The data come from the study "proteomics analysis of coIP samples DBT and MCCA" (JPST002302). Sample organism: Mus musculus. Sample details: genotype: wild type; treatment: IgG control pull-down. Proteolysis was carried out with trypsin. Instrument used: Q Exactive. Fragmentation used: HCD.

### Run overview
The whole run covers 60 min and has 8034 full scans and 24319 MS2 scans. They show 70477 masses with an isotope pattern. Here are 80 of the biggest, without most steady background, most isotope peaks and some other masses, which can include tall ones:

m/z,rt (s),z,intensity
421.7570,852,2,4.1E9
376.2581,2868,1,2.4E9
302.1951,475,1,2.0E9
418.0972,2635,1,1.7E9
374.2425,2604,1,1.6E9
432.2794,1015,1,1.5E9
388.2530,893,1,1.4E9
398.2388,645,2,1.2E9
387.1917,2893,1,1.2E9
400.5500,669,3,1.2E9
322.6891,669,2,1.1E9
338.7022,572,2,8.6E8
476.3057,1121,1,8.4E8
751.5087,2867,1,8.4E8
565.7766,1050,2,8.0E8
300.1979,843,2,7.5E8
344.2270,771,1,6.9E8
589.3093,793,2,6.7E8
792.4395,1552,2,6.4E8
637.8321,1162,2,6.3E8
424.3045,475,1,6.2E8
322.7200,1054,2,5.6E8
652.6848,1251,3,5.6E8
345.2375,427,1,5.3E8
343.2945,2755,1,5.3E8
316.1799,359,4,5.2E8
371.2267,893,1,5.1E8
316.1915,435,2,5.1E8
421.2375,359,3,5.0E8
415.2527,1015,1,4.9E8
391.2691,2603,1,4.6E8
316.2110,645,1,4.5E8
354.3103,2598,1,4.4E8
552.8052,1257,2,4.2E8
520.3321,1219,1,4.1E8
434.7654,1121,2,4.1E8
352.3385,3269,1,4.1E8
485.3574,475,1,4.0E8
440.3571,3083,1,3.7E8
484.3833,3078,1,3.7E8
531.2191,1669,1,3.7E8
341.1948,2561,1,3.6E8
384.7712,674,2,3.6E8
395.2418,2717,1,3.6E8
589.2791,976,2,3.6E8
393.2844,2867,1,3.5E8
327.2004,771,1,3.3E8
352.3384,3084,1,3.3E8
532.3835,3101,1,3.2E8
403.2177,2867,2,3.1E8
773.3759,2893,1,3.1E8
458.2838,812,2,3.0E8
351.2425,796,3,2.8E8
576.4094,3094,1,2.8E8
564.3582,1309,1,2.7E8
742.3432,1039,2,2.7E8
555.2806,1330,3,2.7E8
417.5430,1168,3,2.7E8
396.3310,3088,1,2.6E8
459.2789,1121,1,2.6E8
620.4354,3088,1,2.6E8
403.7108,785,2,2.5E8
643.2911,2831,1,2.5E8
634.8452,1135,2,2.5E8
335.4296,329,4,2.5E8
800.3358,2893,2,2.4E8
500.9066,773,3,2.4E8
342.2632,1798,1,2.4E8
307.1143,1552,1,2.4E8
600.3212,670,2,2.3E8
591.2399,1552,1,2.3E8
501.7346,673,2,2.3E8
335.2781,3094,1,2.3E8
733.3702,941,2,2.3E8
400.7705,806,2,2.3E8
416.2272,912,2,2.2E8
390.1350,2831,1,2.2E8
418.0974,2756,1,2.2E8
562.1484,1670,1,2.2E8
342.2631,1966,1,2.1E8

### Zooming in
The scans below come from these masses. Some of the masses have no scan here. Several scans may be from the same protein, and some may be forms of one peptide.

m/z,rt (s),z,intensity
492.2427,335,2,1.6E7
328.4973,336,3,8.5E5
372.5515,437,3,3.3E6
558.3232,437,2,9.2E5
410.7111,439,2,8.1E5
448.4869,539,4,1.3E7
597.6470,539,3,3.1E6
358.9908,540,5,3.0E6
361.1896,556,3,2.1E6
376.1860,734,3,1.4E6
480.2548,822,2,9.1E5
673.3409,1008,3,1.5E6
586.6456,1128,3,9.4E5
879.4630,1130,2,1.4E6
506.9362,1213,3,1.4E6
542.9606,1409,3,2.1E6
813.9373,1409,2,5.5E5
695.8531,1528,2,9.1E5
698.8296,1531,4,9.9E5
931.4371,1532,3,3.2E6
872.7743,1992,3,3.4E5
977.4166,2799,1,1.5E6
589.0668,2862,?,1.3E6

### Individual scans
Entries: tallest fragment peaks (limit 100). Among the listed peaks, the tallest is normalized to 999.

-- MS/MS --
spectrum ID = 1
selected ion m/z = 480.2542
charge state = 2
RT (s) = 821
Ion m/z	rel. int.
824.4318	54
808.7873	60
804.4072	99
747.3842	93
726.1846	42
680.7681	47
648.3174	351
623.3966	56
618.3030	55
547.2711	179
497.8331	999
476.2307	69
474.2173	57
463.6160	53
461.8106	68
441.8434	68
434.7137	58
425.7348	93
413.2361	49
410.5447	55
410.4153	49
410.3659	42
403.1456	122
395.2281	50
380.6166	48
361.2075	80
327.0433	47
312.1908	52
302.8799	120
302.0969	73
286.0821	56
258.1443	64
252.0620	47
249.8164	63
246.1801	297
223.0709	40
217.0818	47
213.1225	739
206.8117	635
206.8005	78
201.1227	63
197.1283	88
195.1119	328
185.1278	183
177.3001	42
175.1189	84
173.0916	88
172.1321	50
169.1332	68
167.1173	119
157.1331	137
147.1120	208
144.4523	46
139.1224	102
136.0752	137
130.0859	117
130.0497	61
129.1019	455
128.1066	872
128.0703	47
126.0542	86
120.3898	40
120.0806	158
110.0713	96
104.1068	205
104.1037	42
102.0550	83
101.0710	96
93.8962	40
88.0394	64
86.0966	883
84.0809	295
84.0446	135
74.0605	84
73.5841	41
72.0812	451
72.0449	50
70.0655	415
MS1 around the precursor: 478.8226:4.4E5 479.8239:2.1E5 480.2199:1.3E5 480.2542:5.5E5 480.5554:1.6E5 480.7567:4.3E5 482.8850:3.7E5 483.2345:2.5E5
Top candidate: (+42.01)-LGVTADDVK (0.85)
Peaks accounted for: y1 at 147.1120; y2 at 246.1801; y3 at 361.2075; y4 at 476.2307; y5 at 547.2711; y6 at 648.3174; y7 at 747.3842; y8 at 804.4072; b2 at 213.1225; b3 at 312.1908; b4 at 413.2361; y1-H2O at 129.1019; y1-NH3 at 130.0859; b2-H2O at 195.1119; b4-H2O at 395.2281; a1 at 128.1066; a2 at 185.1278; int(TA) at 173.0916; int(VT) at 201.1227; int(GVT) at 258.1443; int(ADD) at 302.0969; int(TADD) at 403.1456; imm. V at 72.0812; imm. T at 74.0605; imm. K-NH3 at 84.0809; imm. L/I at 86.0966; imm. D at 88.0394

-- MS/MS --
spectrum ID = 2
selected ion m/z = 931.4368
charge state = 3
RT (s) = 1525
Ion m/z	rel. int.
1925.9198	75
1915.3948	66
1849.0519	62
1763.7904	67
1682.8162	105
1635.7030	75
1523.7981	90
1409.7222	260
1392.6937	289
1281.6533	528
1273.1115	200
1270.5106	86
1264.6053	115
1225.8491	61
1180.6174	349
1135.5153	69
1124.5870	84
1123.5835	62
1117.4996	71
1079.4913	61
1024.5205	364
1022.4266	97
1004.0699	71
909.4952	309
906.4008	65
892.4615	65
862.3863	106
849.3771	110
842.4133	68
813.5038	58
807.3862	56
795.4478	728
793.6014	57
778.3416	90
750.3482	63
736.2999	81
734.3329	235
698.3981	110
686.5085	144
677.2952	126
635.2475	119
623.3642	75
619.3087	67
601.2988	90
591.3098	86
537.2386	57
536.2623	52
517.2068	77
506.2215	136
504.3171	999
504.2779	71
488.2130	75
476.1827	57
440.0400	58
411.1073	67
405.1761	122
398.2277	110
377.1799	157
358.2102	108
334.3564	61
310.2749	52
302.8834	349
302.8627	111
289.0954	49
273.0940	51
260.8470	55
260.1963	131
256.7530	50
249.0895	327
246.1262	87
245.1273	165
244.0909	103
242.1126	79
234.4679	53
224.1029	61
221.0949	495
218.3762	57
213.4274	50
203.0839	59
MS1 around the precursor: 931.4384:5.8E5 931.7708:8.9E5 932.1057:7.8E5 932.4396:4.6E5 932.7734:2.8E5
Top candidate: M(+15.99)TPSGYTLDQC(+57.02)IQTGVDNPGHPFIK (0.99)
Peaks accounted for: y2 at 260.1963; y4 at 504.3171; y6 at 698.3981; y7 at 795.4478; y7^2+ at 398.2277; y8 at 909.4952; y9 at 1024.5205; y10 at 1123.5835; y11 at 1180.6174; y12 at 1281.6533; y13 at 1409.7222; y15 at 1682.8162; y17 at 1925.9198; b2 at 249.0895; b11 at 1270.5106; y8-NH3 at 892.4615; y13-NH3 at 1392.6937; b6-H2O at 635.2475; b7-H2O at 736.2999; b8-H2O at 849.3771; a2 at 221.0949; int(PSG-H2O) at 224.1029; int(PSG) at 242.1126; int(DQ) at 244.0909; int(PF) at 245.1273; int(QC(+57.02)) at 289.0954; int(PFI) at 358.2102; int(PSGY) at 405.1761; int(PSGYT) at 506.2215; int(LDQC(+57.02)) at 517.2068; int(PGHPF) at 536.2623; int(PSGYTL) at 619.3087; y10 isotope at 1124.5870

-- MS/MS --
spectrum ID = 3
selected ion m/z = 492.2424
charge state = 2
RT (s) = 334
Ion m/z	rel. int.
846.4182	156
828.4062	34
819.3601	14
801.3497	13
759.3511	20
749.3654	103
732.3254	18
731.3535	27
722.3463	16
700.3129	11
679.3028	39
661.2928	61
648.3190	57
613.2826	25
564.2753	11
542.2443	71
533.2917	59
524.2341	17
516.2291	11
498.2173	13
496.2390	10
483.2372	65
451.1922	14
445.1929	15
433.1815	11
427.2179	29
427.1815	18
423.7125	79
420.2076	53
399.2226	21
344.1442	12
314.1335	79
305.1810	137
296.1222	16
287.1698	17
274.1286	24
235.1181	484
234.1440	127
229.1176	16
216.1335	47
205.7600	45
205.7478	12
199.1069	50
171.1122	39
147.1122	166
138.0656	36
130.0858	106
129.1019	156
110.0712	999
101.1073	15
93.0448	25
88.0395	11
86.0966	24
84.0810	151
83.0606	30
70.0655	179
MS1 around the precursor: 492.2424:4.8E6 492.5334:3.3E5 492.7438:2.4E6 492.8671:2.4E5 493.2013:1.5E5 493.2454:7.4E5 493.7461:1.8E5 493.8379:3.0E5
Top candidate: HPTDLDASK (0.99)
Peaks accounted for: y1 at 147.1122; y2 at 234.1440; y3 at 305.1810; y4 at 420.2076; y5 at 533.2917; y6 at 648.3190; y7 at 749.3654; y8 at 846.4182; y8^2+ at 423.7125; b2 at 235.1181; b4 at 451.1922; b5 at 564.2753; b6 at 679.3028; y1-H2O at 129.1019; y1-NH3 at 130.0858; y2-H2O at 216.1335; y3-H2O at 287.1698; y7-H2O at 731.3535; y8-H2O at 828.4062; b4-H2O at 433.1815; b6-H2O at 661.2928; b7-H2O at 732.3254; b8-H2O at 819.3601; precursor-H2O^2+ at 483.2372; int(PT-CO) at 171.1122; int(PT) at 199.1069; int(DL) at 229.1176; int(PTD-H2O) at 296.1222; int(PTD) at 314.1335; int(DLD) at 344.1442; int(PTDL) at 427.2179; int(TDLD) at 445.1929; int(PTDLD) at 542.2443; int(PTDLDA) at 613.2826; imm. P at 70.0655; imm. K-NH3 at 84.0810; imm. L/I at 86.0966; imm. D at 88.0395; imm. K at 101.1073; imm. H at 110.0712

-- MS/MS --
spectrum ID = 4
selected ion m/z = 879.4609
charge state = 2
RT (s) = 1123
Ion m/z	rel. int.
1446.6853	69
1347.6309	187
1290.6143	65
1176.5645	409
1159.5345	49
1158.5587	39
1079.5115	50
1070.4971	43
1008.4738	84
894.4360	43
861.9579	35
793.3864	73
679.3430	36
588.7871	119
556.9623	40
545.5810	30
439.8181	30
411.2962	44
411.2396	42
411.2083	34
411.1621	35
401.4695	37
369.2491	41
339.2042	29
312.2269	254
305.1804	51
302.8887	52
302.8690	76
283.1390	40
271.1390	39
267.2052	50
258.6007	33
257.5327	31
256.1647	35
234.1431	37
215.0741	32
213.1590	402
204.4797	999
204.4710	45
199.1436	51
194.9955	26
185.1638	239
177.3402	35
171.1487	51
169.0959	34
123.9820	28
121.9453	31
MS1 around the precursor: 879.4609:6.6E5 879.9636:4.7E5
Top candidate: VIVVGNPANTNC(+57.02)LTASK (0.99)
Peaks accounted for: y2 at 234.1431; y3 at 305.1804; y6 at 679.3430; y7 at 793.3864; y8 at 894.4360; y9 at 1008.4738; y10 at 1079.5115; y11 at 1176.5645; y11^2+ at 588.7871; y12 at 1290.6143; y13 at 1347.6309; y14 at 1446.6853; b2 at 213.1590; b3 at 312.2269; b4 at 411.2962; y11-H2O at 1158.5587; y11-NH3 at 1159.5345; a2 at 185.1638; int(PA) at 169.0959; int(VV-CO) at 171.1487; int(VV) at 199.1436; int(VVG) at 256.1647; int(VGN) at 271.1390; int(NPA) at 283.1390; int(IVVG) at 369.2491

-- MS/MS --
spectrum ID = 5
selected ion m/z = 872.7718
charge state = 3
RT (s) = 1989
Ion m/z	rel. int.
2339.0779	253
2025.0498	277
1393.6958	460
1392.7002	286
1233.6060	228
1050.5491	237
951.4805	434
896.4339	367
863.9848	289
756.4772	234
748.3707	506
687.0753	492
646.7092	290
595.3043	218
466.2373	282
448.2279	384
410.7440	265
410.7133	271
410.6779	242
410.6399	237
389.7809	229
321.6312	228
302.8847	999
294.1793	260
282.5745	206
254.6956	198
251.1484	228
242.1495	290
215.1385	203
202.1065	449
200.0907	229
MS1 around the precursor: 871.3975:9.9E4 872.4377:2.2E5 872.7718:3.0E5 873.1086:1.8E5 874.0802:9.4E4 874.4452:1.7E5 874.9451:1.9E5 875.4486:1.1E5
Top candidate: LHGGTPANFLDVGGGATVQ(+0.98)QVTEAFK isolated at M+1 (0.40); alternatively LHGGTPAN(+0.98)FLDVGGGATVQ(+0.98)QVTEAFK (0.15); alternatively LHGGTPAN(+0.98)FLDVGGGATVQQ(+0.98)VTEAFK (0.10)
Peaks accounted for under the best match: y2 at 294.1793; y5 at 595.3043; y8 at 951.4805; y9 at 1050.5491; b2 at 251.1484; b5 at 466.2373; b8 at 748.3707; b9^2+ at 448.2279; b15 at 1393.6958

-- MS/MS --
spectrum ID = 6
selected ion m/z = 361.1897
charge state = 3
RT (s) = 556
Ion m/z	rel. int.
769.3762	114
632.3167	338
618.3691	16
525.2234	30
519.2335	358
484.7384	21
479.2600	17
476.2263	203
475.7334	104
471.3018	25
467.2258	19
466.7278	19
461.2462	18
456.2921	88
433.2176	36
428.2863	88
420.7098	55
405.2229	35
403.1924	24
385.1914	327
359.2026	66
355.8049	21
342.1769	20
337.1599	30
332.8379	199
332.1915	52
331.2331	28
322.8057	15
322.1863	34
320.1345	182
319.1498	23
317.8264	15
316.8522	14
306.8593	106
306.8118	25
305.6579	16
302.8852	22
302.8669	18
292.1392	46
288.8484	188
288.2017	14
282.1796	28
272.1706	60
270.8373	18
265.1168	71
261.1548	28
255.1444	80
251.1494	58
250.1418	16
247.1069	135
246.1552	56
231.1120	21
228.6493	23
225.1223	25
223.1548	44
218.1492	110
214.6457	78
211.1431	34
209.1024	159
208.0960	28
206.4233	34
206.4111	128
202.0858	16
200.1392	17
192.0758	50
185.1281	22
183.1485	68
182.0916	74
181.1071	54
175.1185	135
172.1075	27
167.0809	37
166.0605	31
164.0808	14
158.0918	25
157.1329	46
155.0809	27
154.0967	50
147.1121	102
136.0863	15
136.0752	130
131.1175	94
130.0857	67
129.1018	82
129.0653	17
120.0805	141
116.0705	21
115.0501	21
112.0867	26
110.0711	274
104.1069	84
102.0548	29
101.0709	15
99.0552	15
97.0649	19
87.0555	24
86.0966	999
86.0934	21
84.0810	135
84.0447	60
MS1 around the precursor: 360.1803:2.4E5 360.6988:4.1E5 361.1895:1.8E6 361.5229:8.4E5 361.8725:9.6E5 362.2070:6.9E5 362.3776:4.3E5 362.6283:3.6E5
Top candidate: LQAHLC(+57.02)SPR (0.99)
Peaks accounted for: y1 at 175.1185; y2 at 272.1706; y3 at 359.2026; y4 at 519.2335; y5 at 632.3167; y6 at 769.3762; y6^2+ at 385.1914; y7^2+ at 420.7098; y8^2+ at 484.7384; y1-NH3 at 158.0918; y2-NH3 at 255.1444; y3-NH3 at 342.1769; y8-H2O^2+ at 475.7334; y8-NH3^2+ at 476.2263; b2-NH3 at 225.1223; b4-NH3 at 433.2176; int(AH-CO) at 181.1071; int(AH) at 209.1024; int(HL-CO) at 223.1548; int(HL) at 251.1494; int(AHL) at 322.1863; int(QAH) at 337.1599; imm. Q-NH3 at 84.0447; imm. L/I at 86.0966; imm. Q at 101.0709; imm. H at 110.0711; imm. R-NH3 at 112.0867

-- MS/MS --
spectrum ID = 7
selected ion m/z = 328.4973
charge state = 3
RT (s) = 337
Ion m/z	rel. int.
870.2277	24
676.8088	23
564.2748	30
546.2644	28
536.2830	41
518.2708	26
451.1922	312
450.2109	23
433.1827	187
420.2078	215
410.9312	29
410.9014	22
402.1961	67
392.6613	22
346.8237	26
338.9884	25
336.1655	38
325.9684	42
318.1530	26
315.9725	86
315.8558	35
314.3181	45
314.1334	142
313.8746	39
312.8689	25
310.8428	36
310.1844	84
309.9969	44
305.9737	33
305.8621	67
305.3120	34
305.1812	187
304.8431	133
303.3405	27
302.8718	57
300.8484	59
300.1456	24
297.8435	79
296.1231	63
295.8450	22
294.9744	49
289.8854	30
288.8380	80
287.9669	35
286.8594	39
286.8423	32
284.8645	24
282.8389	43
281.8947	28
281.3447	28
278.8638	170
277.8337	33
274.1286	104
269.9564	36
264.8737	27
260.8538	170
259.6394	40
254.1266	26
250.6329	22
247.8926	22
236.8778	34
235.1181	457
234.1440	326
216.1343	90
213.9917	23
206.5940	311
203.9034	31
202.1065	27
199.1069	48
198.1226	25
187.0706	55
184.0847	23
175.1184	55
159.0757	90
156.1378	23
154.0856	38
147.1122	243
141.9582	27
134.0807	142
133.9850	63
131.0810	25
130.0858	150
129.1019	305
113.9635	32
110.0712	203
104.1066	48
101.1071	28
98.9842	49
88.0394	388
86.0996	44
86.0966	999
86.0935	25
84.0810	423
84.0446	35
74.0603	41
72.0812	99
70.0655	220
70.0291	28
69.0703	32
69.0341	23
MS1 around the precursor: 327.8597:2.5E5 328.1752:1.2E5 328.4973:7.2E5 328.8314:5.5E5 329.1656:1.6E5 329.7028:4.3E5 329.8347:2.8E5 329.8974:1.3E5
The same neutral mass as scan 3, in a different charge state and at about the same time. Recurring here: scan 3's b2, b4, b5, y1, y2, y3 and y4.
Top candidate: HPTDLDASK (0.99)
Peaks accounted for: y1 at 147.1122; y1^2+ at 74.0603; y2 at 234.1440; y3 at 305.1812; y4 at 420.2078; b2 at 235.1181; b3 at 336.1655; b4 at 451.1922; b5 at 564.2748; y1-H2O at 129.1019; y1-NH3 at 130.0858; y2-H2O at 216.1343; y4-H2O at 402.1961; b3-H2O at 318.1530; b4-H2O at 433.1827; b5-H2O at 546.2644; a5 at 536.2830; int(AS-CO) at 131.0810; int(AS) at 159.0757; int(DA) at 187.0706; int(PT) at 199.1069; int(PTD-H2O) at 296.1231; int(PTD) at 314.1334; imm. P at 70.0655; imm. K-NH3 at 84.0810; imm. L/I at 86.0966; imm. D at 88.0394; imm. K at 101.1071; imm. H at 110.0712

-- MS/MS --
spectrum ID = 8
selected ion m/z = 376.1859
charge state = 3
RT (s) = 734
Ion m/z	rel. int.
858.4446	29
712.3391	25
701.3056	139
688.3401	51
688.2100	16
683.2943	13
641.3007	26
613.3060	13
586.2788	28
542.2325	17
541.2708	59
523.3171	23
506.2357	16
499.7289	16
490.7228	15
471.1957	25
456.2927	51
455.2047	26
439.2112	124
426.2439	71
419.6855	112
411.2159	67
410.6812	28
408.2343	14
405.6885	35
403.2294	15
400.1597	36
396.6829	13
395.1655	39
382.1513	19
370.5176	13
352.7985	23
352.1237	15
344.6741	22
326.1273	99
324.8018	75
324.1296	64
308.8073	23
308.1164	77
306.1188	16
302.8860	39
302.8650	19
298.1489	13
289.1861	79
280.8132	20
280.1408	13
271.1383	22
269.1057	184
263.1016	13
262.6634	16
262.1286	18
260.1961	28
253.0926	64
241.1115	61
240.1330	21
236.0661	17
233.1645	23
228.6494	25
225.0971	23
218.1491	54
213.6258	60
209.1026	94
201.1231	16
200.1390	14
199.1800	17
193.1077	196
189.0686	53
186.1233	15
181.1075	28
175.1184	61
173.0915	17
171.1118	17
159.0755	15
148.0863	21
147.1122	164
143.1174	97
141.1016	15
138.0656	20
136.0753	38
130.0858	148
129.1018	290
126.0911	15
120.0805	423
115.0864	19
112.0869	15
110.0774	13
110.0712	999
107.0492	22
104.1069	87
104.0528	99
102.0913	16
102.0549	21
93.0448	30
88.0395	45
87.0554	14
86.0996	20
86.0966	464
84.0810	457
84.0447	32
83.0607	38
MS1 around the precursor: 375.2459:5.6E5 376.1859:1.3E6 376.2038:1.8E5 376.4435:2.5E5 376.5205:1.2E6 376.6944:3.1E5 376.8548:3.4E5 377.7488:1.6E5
Top candidate: HMGLFDHAAK (0.99)
Peaks accounted for: y1 at 147.1122; y2 at 218.1491; y3 at 289.1861; y4 at 426.2439; y4^2+ at 213.6258; y5 at 541.2708; y5^2+ at 271.1383; y6 at 688.3401; y6^2+ at 344.6741; y8 at 858.4446; b2 at 269.1057; b3 at 326.1273; b4 at 439.2112; b5 at 586.2788; b6 at 701.3056; b7^2+ at 419.6855; b8^2+ at 455.2047; b9^2+ at 490.7228; y1-H2O at 129.1018; y1-NH3 at 130.0858; y2-H2O at 200.1390; y2-NH3 at 201.1231; y4-H2O at 408.2343; b3-H2O at 308.1164; b6-H2O at 683.2943; b7-H2O^2+ at 410.6812; a2 at 241.1115; a4 at 411.2159; int(GL-CO) at 143.1174; int(GL) at 171.1118; int(HA-CO) at 181.1075; int(MG) at 189.0686; int(HA) at 209.1026; int(DH-CO) at 225.0971; int(DH) at 253.0926; int(FD) at 263.1016; int(HAA) at 280.1408; int(DHA) at 324.1296; int(DHAA) at 395.1655; int(FDH) at 400.1597; int(FDHA) at 471.1957; imm. K-NH3 at 84.0810; imm. L/I at 86.0966; imm. D at 88.0395; imm. M at 104.0528; imm. H at 110.0712; imm. F at 120.0805

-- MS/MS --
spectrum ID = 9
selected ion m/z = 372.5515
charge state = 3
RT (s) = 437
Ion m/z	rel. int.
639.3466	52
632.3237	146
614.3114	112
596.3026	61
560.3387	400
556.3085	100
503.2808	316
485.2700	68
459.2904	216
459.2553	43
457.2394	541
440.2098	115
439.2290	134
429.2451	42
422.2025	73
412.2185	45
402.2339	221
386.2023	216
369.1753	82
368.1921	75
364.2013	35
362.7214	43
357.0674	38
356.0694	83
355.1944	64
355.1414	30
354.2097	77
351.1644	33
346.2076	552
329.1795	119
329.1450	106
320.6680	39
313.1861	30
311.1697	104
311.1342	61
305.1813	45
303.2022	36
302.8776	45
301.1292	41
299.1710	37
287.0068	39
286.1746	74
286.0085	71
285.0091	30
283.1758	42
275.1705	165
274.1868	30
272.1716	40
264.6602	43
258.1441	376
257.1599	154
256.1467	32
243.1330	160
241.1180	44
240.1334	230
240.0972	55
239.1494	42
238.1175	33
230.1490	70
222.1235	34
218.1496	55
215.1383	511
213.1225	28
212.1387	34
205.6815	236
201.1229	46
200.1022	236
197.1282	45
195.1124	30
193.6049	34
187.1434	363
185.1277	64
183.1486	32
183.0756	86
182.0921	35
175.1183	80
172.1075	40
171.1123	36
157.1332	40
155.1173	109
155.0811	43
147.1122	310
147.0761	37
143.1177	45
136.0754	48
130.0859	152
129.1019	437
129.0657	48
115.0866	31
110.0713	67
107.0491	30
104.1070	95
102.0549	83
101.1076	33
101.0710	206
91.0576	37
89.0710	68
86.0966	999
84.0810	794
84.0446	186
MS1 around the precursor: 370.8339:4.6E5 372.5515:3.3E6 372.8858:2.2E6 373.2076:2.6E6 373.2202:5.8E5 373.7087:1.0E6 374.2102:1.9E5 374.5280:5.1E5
Top candidate: KEQAVTLAQK (0.99)
Peaks accounted for: y1 at 147.1122; y2 at 275.1705; y3 at 346.2076; y4 at 459.2904; y4^2+ at 230.1490; y5 at 560.3387; b2 at 258.1441; b3 at 386.2023; b3^2+ at 193.6049; b4 at 457.2394; b5 at 556.3085; b6^2+ at 329.1795; b9^2+ at 485.2700; y1-H2O at 129.1019; y1-NH3 at 130.0859; y2-H2O at 257.1599; b2-H2O at 240.1334; b2-NH3 at 241.1180; b3-H2O at 368.1921; b3-NH3 at 369.1753; b4-H2O at 439.2290; b4-NH3 at 440.2098; b6-H2O at 639.3466; b6-NH3^2+ at 320.6680; a1 at 101.1076; a4 at 429.2451; int(AV-CO) at 143.1177; int(LA-CO) at 157.1332; int(AV) at 171.1123; int(QA-CO) at 172.1075; int(LA) at 185.1277; int(TL-CO) at 187.1434; int(TL-H2O) at 197.1282; int(QA) at 200.1022; int(VT) at 201.1229; int(TL) at 215.1383; int(TLA) at 286.1746; int(QAV) at 299.1710; int(EQA-H2O) at 311.1342; int(LAQ) at 313.1861; int(EQA) at 329.1450; imm. E-H2O at 84.0446; imm. K-NH3 at 84.0810; imm. L/I at 86.0966; imm. Q at 101.0710; imm. E at 102.0549

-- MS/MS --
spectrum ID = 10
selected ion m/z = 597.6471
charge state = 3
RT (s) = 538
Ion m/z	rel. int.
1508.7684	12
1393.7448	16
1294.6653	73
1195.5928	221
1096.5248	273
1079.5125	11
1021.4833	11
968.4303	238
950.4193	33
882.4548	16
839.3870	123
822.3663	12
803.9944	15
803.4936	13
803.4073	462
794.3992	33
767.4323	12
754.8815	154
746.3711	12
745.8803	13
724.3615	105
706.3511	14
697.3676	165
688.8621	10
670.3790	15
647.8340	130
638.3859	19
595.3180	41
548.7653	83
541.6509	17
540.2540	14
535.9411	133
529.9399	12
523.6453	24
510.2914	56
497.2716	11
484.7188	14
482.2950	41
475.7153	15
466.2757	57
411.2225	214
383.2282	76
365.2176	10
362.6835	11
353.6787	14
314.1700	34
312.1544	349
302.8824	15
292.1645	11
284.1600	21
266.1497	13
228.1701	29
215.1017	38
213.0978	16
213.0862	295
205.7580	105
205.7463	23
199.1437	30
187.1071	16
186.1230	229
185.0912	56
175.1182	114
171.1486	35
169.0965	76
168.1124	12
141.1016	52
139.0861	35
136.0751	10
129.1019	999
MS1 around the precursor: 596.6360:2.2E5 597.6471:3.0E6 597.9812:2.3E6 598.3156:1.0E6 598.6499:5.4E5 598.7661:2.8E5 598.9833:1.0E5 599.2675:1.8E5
Top candidate: GKPDVVVKEDEEYKR (0.99)
Peaks accounted for: y1 at 175.1182; y3 at 466.2757; y4 at 595.3180; y5 at 724.3615; y5^2+ at 362.6835; y6 at 839.3870; y7 at 968.4303; y7^2+ at 484.7188; y8 at 1096.5248; y8^2+ at 548.7653; y9 at 1195.5928; y10 at 1294.6653; y10^2+ at 647.8340; y11^2+ at 697.3676; y12 at 1508.7684; y12^2+ at 754.8815; y13^2+ at 803.4073; y13^3+ at 535.9411; b2 at 186.1230; b5 at 497.2716; y5-H2O at 706.3511; y5-H2O^2+ at 353.6787; y6-NH3 at 822.3663; y7-H2O at 950.4193; y7-H2O^2+ at 475.7153; y8-NH3^2+ at 540.2540; y12-H2O^2+ at 745.8803; y12-NH3^2+ at 746.3711; y13-H2O^2+ at 794.3992; b2-H2O at 168.1124; b2-NH3 at 169.0965; b3-NH3 at 266.1497; int(VV-CO) at 171.1486; int(PD-CO) at 185.0912; int(DV-CO) at 187.1071; int(VV) at 199.1437; int(PD) at 213.0862; int(DV) at 215.1017; int(VK) at 228.1701; int(YK) at 292.1645; int(PDV) at 312.1544; int(DVV) at 314.1700; int(PDVV) at 411.2225; int(PDVVV) at 510.2914; int(PDVVVK) at 638.3859; imm. Y at 136.0751

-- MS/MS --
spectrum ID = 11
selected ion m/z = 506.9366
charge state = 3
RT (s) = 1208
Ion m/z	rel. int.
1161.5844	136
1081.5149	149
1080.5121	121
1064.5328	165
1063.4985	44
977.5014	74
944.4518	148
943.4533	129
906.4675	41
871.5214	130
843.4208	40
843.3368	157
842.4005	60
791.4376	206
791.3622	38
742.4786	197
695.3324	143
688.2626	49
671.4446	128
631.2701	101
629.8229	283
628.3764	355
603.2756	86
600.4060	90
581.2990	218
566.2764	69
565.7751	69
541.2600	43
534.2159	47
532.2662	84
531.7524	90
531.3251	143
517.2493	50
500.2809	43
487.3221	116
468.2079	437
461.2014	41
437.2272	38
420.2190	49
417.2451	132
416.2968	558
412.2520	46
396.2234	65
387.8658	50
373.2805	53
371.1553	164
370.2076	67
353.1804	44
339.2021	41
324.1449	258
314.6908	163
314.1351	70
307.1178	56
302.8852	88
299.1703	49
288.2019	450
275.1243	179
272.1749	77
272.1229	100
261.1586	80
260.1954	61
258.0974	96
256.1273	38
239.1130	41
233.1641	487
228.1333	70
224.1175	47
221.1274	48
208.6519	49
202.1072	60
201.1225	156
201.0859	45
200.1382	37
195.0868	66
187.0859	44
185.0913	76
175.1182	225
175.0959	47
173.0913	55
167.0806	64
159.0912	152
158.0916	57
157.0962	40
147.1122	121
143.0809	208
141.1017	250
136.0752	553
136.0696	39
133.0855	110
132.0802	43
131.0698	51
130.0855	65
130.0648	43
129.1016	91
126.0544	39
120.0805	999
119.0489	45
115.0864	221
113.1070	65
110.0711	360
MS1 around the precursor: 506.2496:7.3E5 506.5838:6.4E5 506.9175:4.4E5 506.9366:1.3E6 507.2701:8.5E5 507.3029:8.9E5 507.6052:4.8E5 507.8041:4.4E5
Top candidate: LFPPSADYPDLRK (0.99)
Peaks accounted for: y1 at 147.1122; y3 at 416.2968; y3^2+ at 208.6519; y4 at 531.3251; y5 at 628.3764; y5^2+ at 314.6908; y6 at 791.4376; y6^2+ at 396.2234; y7 at 906.4675; y8 at 977.5014; y9 at 1064.5328; y10 at 1161.5844; y10^2+ at 581.2990; y10^3+ at 387.8658; y11^2+ at 629.8229; y11^3+ at 420.2190; b2 at 261.1586; y1-H2O at 129.1016; y1-NH3 at 130.0855; y3-NH3^2+ at 200.1382; a2 at 233.1641; int(PSA) at 256.1273; int(PPSA) at 353.1804; int(PSAD) at 371.1553; int(PPSAD) at 468.2079; int(PSADY) at 534.2159; int(PPSADY) at 631.2701; imm. F at 120.0805; imm. Y at 136.0752
Probable second peptide in the scan: AAEAAINILK, charge 2, m/z 507.30; its peaks: b2 at 143.0809; y2 at 260.1954; b3 at 272.1229; y3 at 373.2805; y4 at 487.3221; y5 at 600.4060; y6 at 671.4446; y7 at 742.4786; y8 at 871.5214

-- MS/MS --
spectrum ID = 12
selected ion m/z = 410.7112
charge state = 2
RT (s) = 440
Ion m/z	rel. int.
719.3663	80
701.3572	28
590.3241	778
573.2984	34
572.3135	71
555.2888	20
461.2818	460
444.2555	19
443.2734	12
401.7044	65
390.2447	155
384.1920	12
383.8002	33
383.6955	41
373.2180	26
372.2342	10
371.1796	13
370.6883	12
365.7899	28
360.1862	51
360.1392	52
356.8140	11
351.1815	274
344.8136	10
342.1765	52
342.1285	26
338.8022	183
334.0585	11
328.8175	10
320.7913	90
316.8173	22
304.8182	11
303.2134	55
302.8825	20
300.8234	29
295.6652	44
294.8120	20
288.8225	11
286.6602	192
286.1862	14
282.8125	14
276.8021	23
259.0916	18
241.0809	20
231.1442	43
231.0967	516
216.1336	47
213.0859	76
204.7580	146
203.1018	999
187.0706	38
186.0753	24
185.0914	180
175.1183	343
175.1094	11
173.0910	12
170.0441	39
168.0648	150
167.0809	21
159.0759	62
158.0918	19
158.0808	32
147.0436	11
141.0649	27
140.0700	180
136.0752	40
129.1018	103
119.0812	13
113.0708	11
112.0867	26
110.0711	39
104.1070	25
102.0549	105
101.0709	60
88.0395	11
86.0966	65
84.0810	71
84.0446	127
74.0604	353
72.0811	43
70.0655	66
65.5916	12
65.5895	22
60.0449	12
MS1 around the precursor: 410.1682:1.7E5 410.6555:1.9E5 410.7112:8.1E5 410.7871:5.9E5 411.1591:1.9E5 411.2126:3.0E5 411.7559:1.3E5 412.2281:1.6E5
Top candidate: TEEASKR (0.99)
Peaks accounted for: y1 at 175.1183; y2 at 303.2134; y3 at 390.2447; y4 at 461.2818; y4^2+ at 231.1442; y5 at 590.3241; y5^2+ at 295.6652; y6 at 719.3663; y6^2+ at 360.1862; b2 at 231.0967; b3 at 360.1392; y1-NH3 at 158.0918; y2-NH3 at 286.1862; y3-H2O at 372.2342; y3-NH3 at 373.2180; y4-H2O at 443.2734; y4-NH3 at 444.2555; y5-H2O at 572.3135; y5-NH3 at 573.2984; y5-H2O^2+ at 286.6602; y6-H2O at 701.3572; y6-H2O^2+ at 351.1815; b2-H2O at 213.0859; b3-H2O at 342.1285; a1 at 74.0604; a2 at 203.1018; precursor-H2O^2+ at 401.7044; int(AS-H2O) at 141.0649; int(AS) at 159.0759; int(SK) at 216.1336; int(EE-H2O) at 241.0809; int(EE) at 259.0916; imm. S at 60.0449; imm. E-H2O at 84.0446; imm. K-NH3 at 84.0810; imm. E at 102.0549; imm. R-NH3 at 112.0867

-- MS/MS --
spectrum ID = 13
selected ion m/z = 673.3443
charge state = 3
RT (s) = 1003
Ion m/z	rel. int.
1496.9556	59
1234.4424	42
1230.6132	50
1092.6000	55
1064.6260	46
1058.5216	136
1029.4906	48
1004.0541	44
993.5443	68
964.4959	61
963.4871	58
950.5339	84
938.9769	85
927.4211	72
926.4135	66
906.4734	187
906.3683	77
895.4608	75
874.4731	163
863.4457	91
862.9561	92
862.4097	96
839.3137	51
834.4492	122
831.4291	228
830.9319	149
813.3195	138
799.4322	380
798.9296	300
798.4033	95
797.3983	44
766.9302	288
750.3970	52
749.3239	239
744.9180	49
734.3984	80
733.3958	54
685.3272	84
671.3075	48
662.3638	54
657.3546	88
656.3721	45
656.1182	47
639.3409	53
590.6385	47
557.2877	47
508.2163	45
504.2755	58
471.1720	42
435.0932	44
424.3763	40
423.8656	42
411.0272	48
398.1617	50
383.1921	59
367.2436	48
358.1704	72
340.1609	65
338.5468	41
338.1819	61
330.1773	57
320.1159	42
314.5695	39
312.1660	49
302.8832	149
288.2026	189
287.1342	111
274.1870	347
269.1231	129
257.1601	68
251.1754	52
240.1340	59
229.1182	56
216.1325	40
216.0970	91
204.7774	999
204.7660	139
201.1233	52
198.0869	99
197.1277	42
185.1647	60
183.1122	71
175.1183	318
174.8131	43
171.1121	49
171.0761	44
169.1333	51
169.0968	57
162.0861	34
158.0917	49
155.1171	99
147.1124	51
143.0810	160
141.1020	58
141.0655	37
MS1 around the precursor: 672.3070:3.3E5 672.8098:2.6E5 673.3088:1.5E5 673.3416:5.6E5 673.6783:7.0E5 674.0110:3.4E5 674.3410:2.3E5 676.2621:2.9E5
Top candidate: AASGAPLRPATVLGTM(+31.99)EMGR (0.25); alternatively AASGAPLRPATVLGTMEM(+31.99)GR (0.15)
Same sequence; the site is what is uncertain.
Peaks accounted for under the best match: y1 at 175.1183; y7 at 813.3195; y15^2+ at 830.9319; b2 at 143.0810; b4 at 287.1342; b5 at 358.1704; b11 at 993.5443; y1-NH3 at 158.0917; y7-H2O^2+ at 398.1617; b4-H2O at 269.1231; b5-H2O at 340.1609; a5 at 330.1773; y15^2+ isotope at 831.4291

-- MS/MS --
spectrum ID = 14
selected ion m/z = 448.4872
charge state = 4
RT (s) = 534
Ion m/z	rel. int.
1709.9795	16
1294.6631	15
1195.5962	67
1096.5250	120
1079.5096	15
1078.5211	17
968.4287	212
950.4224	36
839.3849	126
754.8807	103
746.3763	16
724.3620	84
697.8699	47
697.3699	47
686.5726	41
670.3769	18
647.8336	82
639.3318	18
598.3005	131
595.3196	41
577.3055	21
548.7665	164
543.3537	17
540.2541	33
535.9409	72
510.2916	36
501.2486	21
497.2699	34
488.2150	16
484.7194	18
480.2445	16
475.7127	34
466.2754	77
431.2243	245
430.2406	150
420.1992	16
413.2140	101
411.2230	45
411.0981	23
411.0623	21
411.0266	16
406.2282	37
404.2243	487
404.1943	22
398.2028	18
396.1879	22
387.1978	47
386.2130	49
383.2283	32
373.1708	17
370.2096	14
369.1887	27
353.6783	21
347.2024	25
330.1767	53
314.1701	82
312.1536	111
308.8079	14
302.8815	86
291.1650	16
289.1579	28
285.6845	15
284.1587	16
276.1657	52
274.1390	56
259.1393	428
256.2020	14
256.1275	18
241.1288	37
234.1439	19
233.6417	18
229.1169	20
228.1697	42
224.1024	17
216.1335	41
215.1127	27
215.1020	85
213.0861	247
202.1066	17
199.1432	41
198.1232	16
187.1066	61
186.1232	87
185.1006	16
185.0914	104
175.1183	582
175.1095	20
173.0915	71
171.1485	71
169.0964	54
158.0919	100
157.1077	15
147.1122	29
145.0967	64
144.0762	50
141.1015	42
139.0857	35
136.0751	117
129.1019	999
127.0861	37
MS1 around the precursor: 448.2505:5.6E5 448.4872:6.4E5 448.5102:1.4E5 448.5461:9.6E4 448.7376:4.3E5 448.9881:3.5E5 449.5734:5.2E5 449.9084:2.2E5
Same neutral mass as scan 10, in a different charge state and at about the same time. Shared peaks include that scan's y8, y8^2+, y9, y10, y10^2+, y11^2+, y12^2+ and y13^3+.
Top candidate: GKPDVVVKEDEEYKR (0.99)
Peaks accounted for: y1 at 175.1183; y3 at 466.2754; y3^2+ at 233.6417; y4 at 595.3196; y5 at 724.3620; y6 at 839.3849; y6^2+ at 420.1992; y7 at 968.4287; y7^2+ at 484.7194; y8 at 1096.5250; y8^2+ at 548.7665; y9 at 1195.5962; y9^2+ at 598.3005; y10 at 1294.6631; y10^2+ at 647.8336; y11^2+ at 697.3699; y12^2+ at 754.8807; y13^3+ at 535.9409; b2 at 186.1232; b4 at 398.2028; b5 at 497.2699; y1-H2O at 157.1077; y1-NH3 at 158.0919; y4-H2O at 577.3055; y4-H2O^2+ at 289.1579; y5-H2O^2+ at 353.6783; y7-H2O at 950.4224; y7-H2O^2+ at 475.7127; y8-H2O at 1078.5211; y8-NH3^2+ at 540.2541; b2-NH3 at 169.0964; b5-NH3 at 480.2445; a4 at 370.2096; int(PDV) at 312.1536; int(DVV) at 314.1701; int(KED) at 373.1708; int(PDVV) at 411.2230; int(PDVVV) at 510.2916; imm. Y at 136.0751; y11^2+ isotope at 697.8699

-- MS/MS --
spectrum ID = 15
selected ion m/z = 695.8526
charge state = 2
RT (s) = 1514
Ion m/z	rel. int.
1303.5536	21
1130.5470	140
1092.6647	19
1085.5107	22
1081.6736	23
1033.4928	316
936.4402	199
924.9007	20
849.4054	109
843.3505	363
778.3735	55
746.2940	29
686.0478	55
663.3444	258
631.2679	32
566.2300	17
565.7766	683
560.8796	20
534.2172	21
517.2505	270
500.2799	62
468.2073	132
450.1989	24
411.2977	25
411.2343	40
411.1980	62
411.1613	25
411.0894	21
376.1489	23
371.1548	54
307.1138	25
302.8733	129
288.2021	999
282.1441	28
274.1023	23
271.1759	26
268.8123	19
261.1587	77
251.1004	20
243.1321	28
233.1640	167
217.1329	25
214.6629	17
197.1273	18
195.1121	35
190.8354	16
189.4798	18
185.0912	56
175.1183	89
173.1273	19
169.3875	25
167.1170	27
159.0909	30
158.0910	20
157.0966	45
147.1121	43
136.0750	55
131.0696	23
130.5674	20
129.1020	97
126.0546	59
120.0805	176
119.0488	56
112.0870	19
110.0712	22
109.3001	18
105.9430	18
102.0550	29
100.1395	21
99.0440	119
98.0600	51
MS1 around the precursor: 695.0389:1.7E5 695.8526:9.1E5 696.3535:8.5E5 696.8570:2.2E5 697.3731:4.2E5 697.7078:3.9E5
Compared with scan 11, the neutral mass is about 128.10 Da lighter. Recurring here: scan 11's b2. Moved by the same mass: scan 11's y3 to 288.2021 (y2 here), y5 to 500.2799 (y4 here), y6 to 663.3444 (y5 here), y7 to 778.3735 (y6 here), y8 to 849.4054 (y7 here).
Top candidate: LFPPSADYPDLR (0.99)
Peaks accounted for: y1 at 175.1183; y2 at 288.2021; y4 at 500.2799; y5 at 663.3444; y6 at 778.3735; y7 at 849.4054; y8 at 936.4402; y9 at 1033.4928; y9^2+ at 517.2505; y10 at 1130.5470; y10^2+ at 565.7766; b2 at 261.1587; y1-NH3 at 158.0910; y2-NH3 at 271.1759; a2 at 233.1640; int(PS-CO) at 157.0966; int(PP-CO) at 167.1170; int(PS) at 185.0912; int(PP) at 195.1121; int(SAD) at 274.1023; int(PPS) at 282.1441; int(PSAD) at 371.1548; int(DYP) at 376.1489; int(PPSAD) at 468.2073; int(PSADY) at 534.2172; int(PPSADY) at 631.2679; imm. R-NH3 at 112.0870; imm. F at 120.0805; imm. Y at 136.0750

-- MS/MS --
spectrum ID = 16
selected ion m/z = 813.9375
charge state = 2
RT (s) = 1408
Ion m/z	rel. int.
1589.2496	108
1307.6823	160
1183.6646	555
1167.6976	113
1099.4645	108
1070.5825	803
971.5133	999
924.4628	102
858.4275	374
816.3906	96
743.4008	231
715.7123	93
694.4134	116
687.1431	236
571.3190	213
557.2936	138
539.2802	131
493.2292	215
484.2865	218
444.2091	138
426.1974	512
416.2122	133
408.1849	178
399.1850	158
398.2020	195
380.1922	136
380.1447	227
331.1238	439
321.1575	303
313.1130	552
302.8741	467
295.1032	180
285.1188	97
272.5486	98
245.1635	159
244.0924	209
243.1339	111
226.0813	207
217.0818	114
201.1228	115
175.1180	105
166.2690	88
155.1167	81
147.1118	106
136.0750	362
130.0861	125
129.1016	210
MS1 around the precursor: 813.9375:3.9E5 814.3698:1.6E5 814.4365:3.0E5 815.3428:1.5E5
Top candidate: ENSLLVLDTASHSIK (0.99)
Peaks accounted for: y1 at 147.1118; y4 at 484.2865; y5 at 571.3190; y7 at 743.4008; y8 at 858.4275; y9 at 971.5133; y10 at 1070.5825; y11 at 1183.6646; b2 at 244.0924; b3 at 331.1238; b4 at 444.2091; b5 at 557.2936; y1-H2O at 129.1016; y1-NH3 at 130.0861; b2-H2O at 226.0813; b3-H2O at 313.1130; b4-H2O at 426.1974; b5-H2O at 539.2802; a4 at 416.2122; int(SL) at 201.1228; int(DT) at 217.0818

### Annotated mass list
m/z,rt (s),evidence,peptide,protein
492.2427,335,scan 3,HPTDLDASK,Ckmt2
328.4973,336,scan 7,HPTDLDASK,Ckmt2
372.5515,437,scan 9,KEQAVTLAQK,Sucla2
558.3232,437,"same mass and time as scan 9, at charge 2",KEQAVTLAQK,Sucla2
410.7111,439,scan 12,TEEASKR,Idh3a
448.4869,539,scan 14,GKPDVVVKEDEEYKR,Acat1
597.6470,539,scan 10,GKPDVVVKEDEEYKR,Acat1
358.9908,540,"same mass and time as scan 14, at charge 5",GKPDVVVKEDEEYKR,Acat1
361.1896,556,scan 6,LQAHLC(+57.02)SPR,Nhlrc1
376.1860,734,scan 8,HMGLFDHAAK,Idh3a
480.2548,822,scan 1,(+42.01)-LGVTADDVK,Mdh1
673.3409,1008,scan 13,AASGAPLRPATVLGTM(+31.99)EMGR (only a guess),"Akr7a2, if the peptide is right"
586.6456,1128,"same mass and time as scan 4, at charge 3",VIVVGNPANTNC(+57.02)LTASK,Mdh1
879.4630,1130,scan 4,VIVVGNPANTNC(+57.02)LTASK,Mdh1
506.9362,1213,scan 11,LFPPSADYPDLRK,Ckmt2
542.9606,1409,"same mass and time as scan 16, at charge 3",ENSLLVLDTASHSIK,Nhlrc1
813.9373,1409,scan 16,ENSLLVLDTASHSIK,Nhlrc1
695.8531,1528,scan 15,LFPPSADYPDLR,Ckmt2
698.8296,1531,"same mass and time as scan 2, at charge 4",M(+15.99)TPSGYTLDQC(+57.02)IQTGVDNPGHPFIK,Ckmt2
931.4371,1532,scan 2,M(+15.99)TPSGYTLDQC(+57.02)IQTGVDNPGHPFIK,Ckmt2
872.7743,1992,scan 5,LHGGTPANFLDVGGGATVQ(+0.98)QVTEAFK isolated at M+1 (only a guess),"Sucla2, if the peptide is right"
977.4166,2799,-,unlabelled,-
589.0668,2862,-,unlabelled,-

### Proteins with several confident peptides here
- Scans 1 and 4: 2 peptides of Malate dehydrogenase, cytoplasmic (Mdh1, P14152). These scans cover residues 126-142 and 171-179 of its 334 residues.
- Scans 2, 3, 7, 11 and 15: 4 peptides of Creatine kinase S-type, mitochondrial (Ckmt2, Q6P8J7). These scans cover residues 47-59, 80-104 and 141-149 of its 419 residues.
- Scans 6 and 16: 2 peptides of E3 ubiquitin-protein ligase NHLRC1 (Nhlrc1, Q8BR37). These scans cover residues 259-267 and 377-391 of its 401 residues.
- Scans 8 and 12: 2 peptides of Isocitrate dehydrogenase [NAD] subunit alpha, mitochondrial (Idh3a, Q9D6R2). These scans cover residues 172-178 and 317-326 of its 366 residues.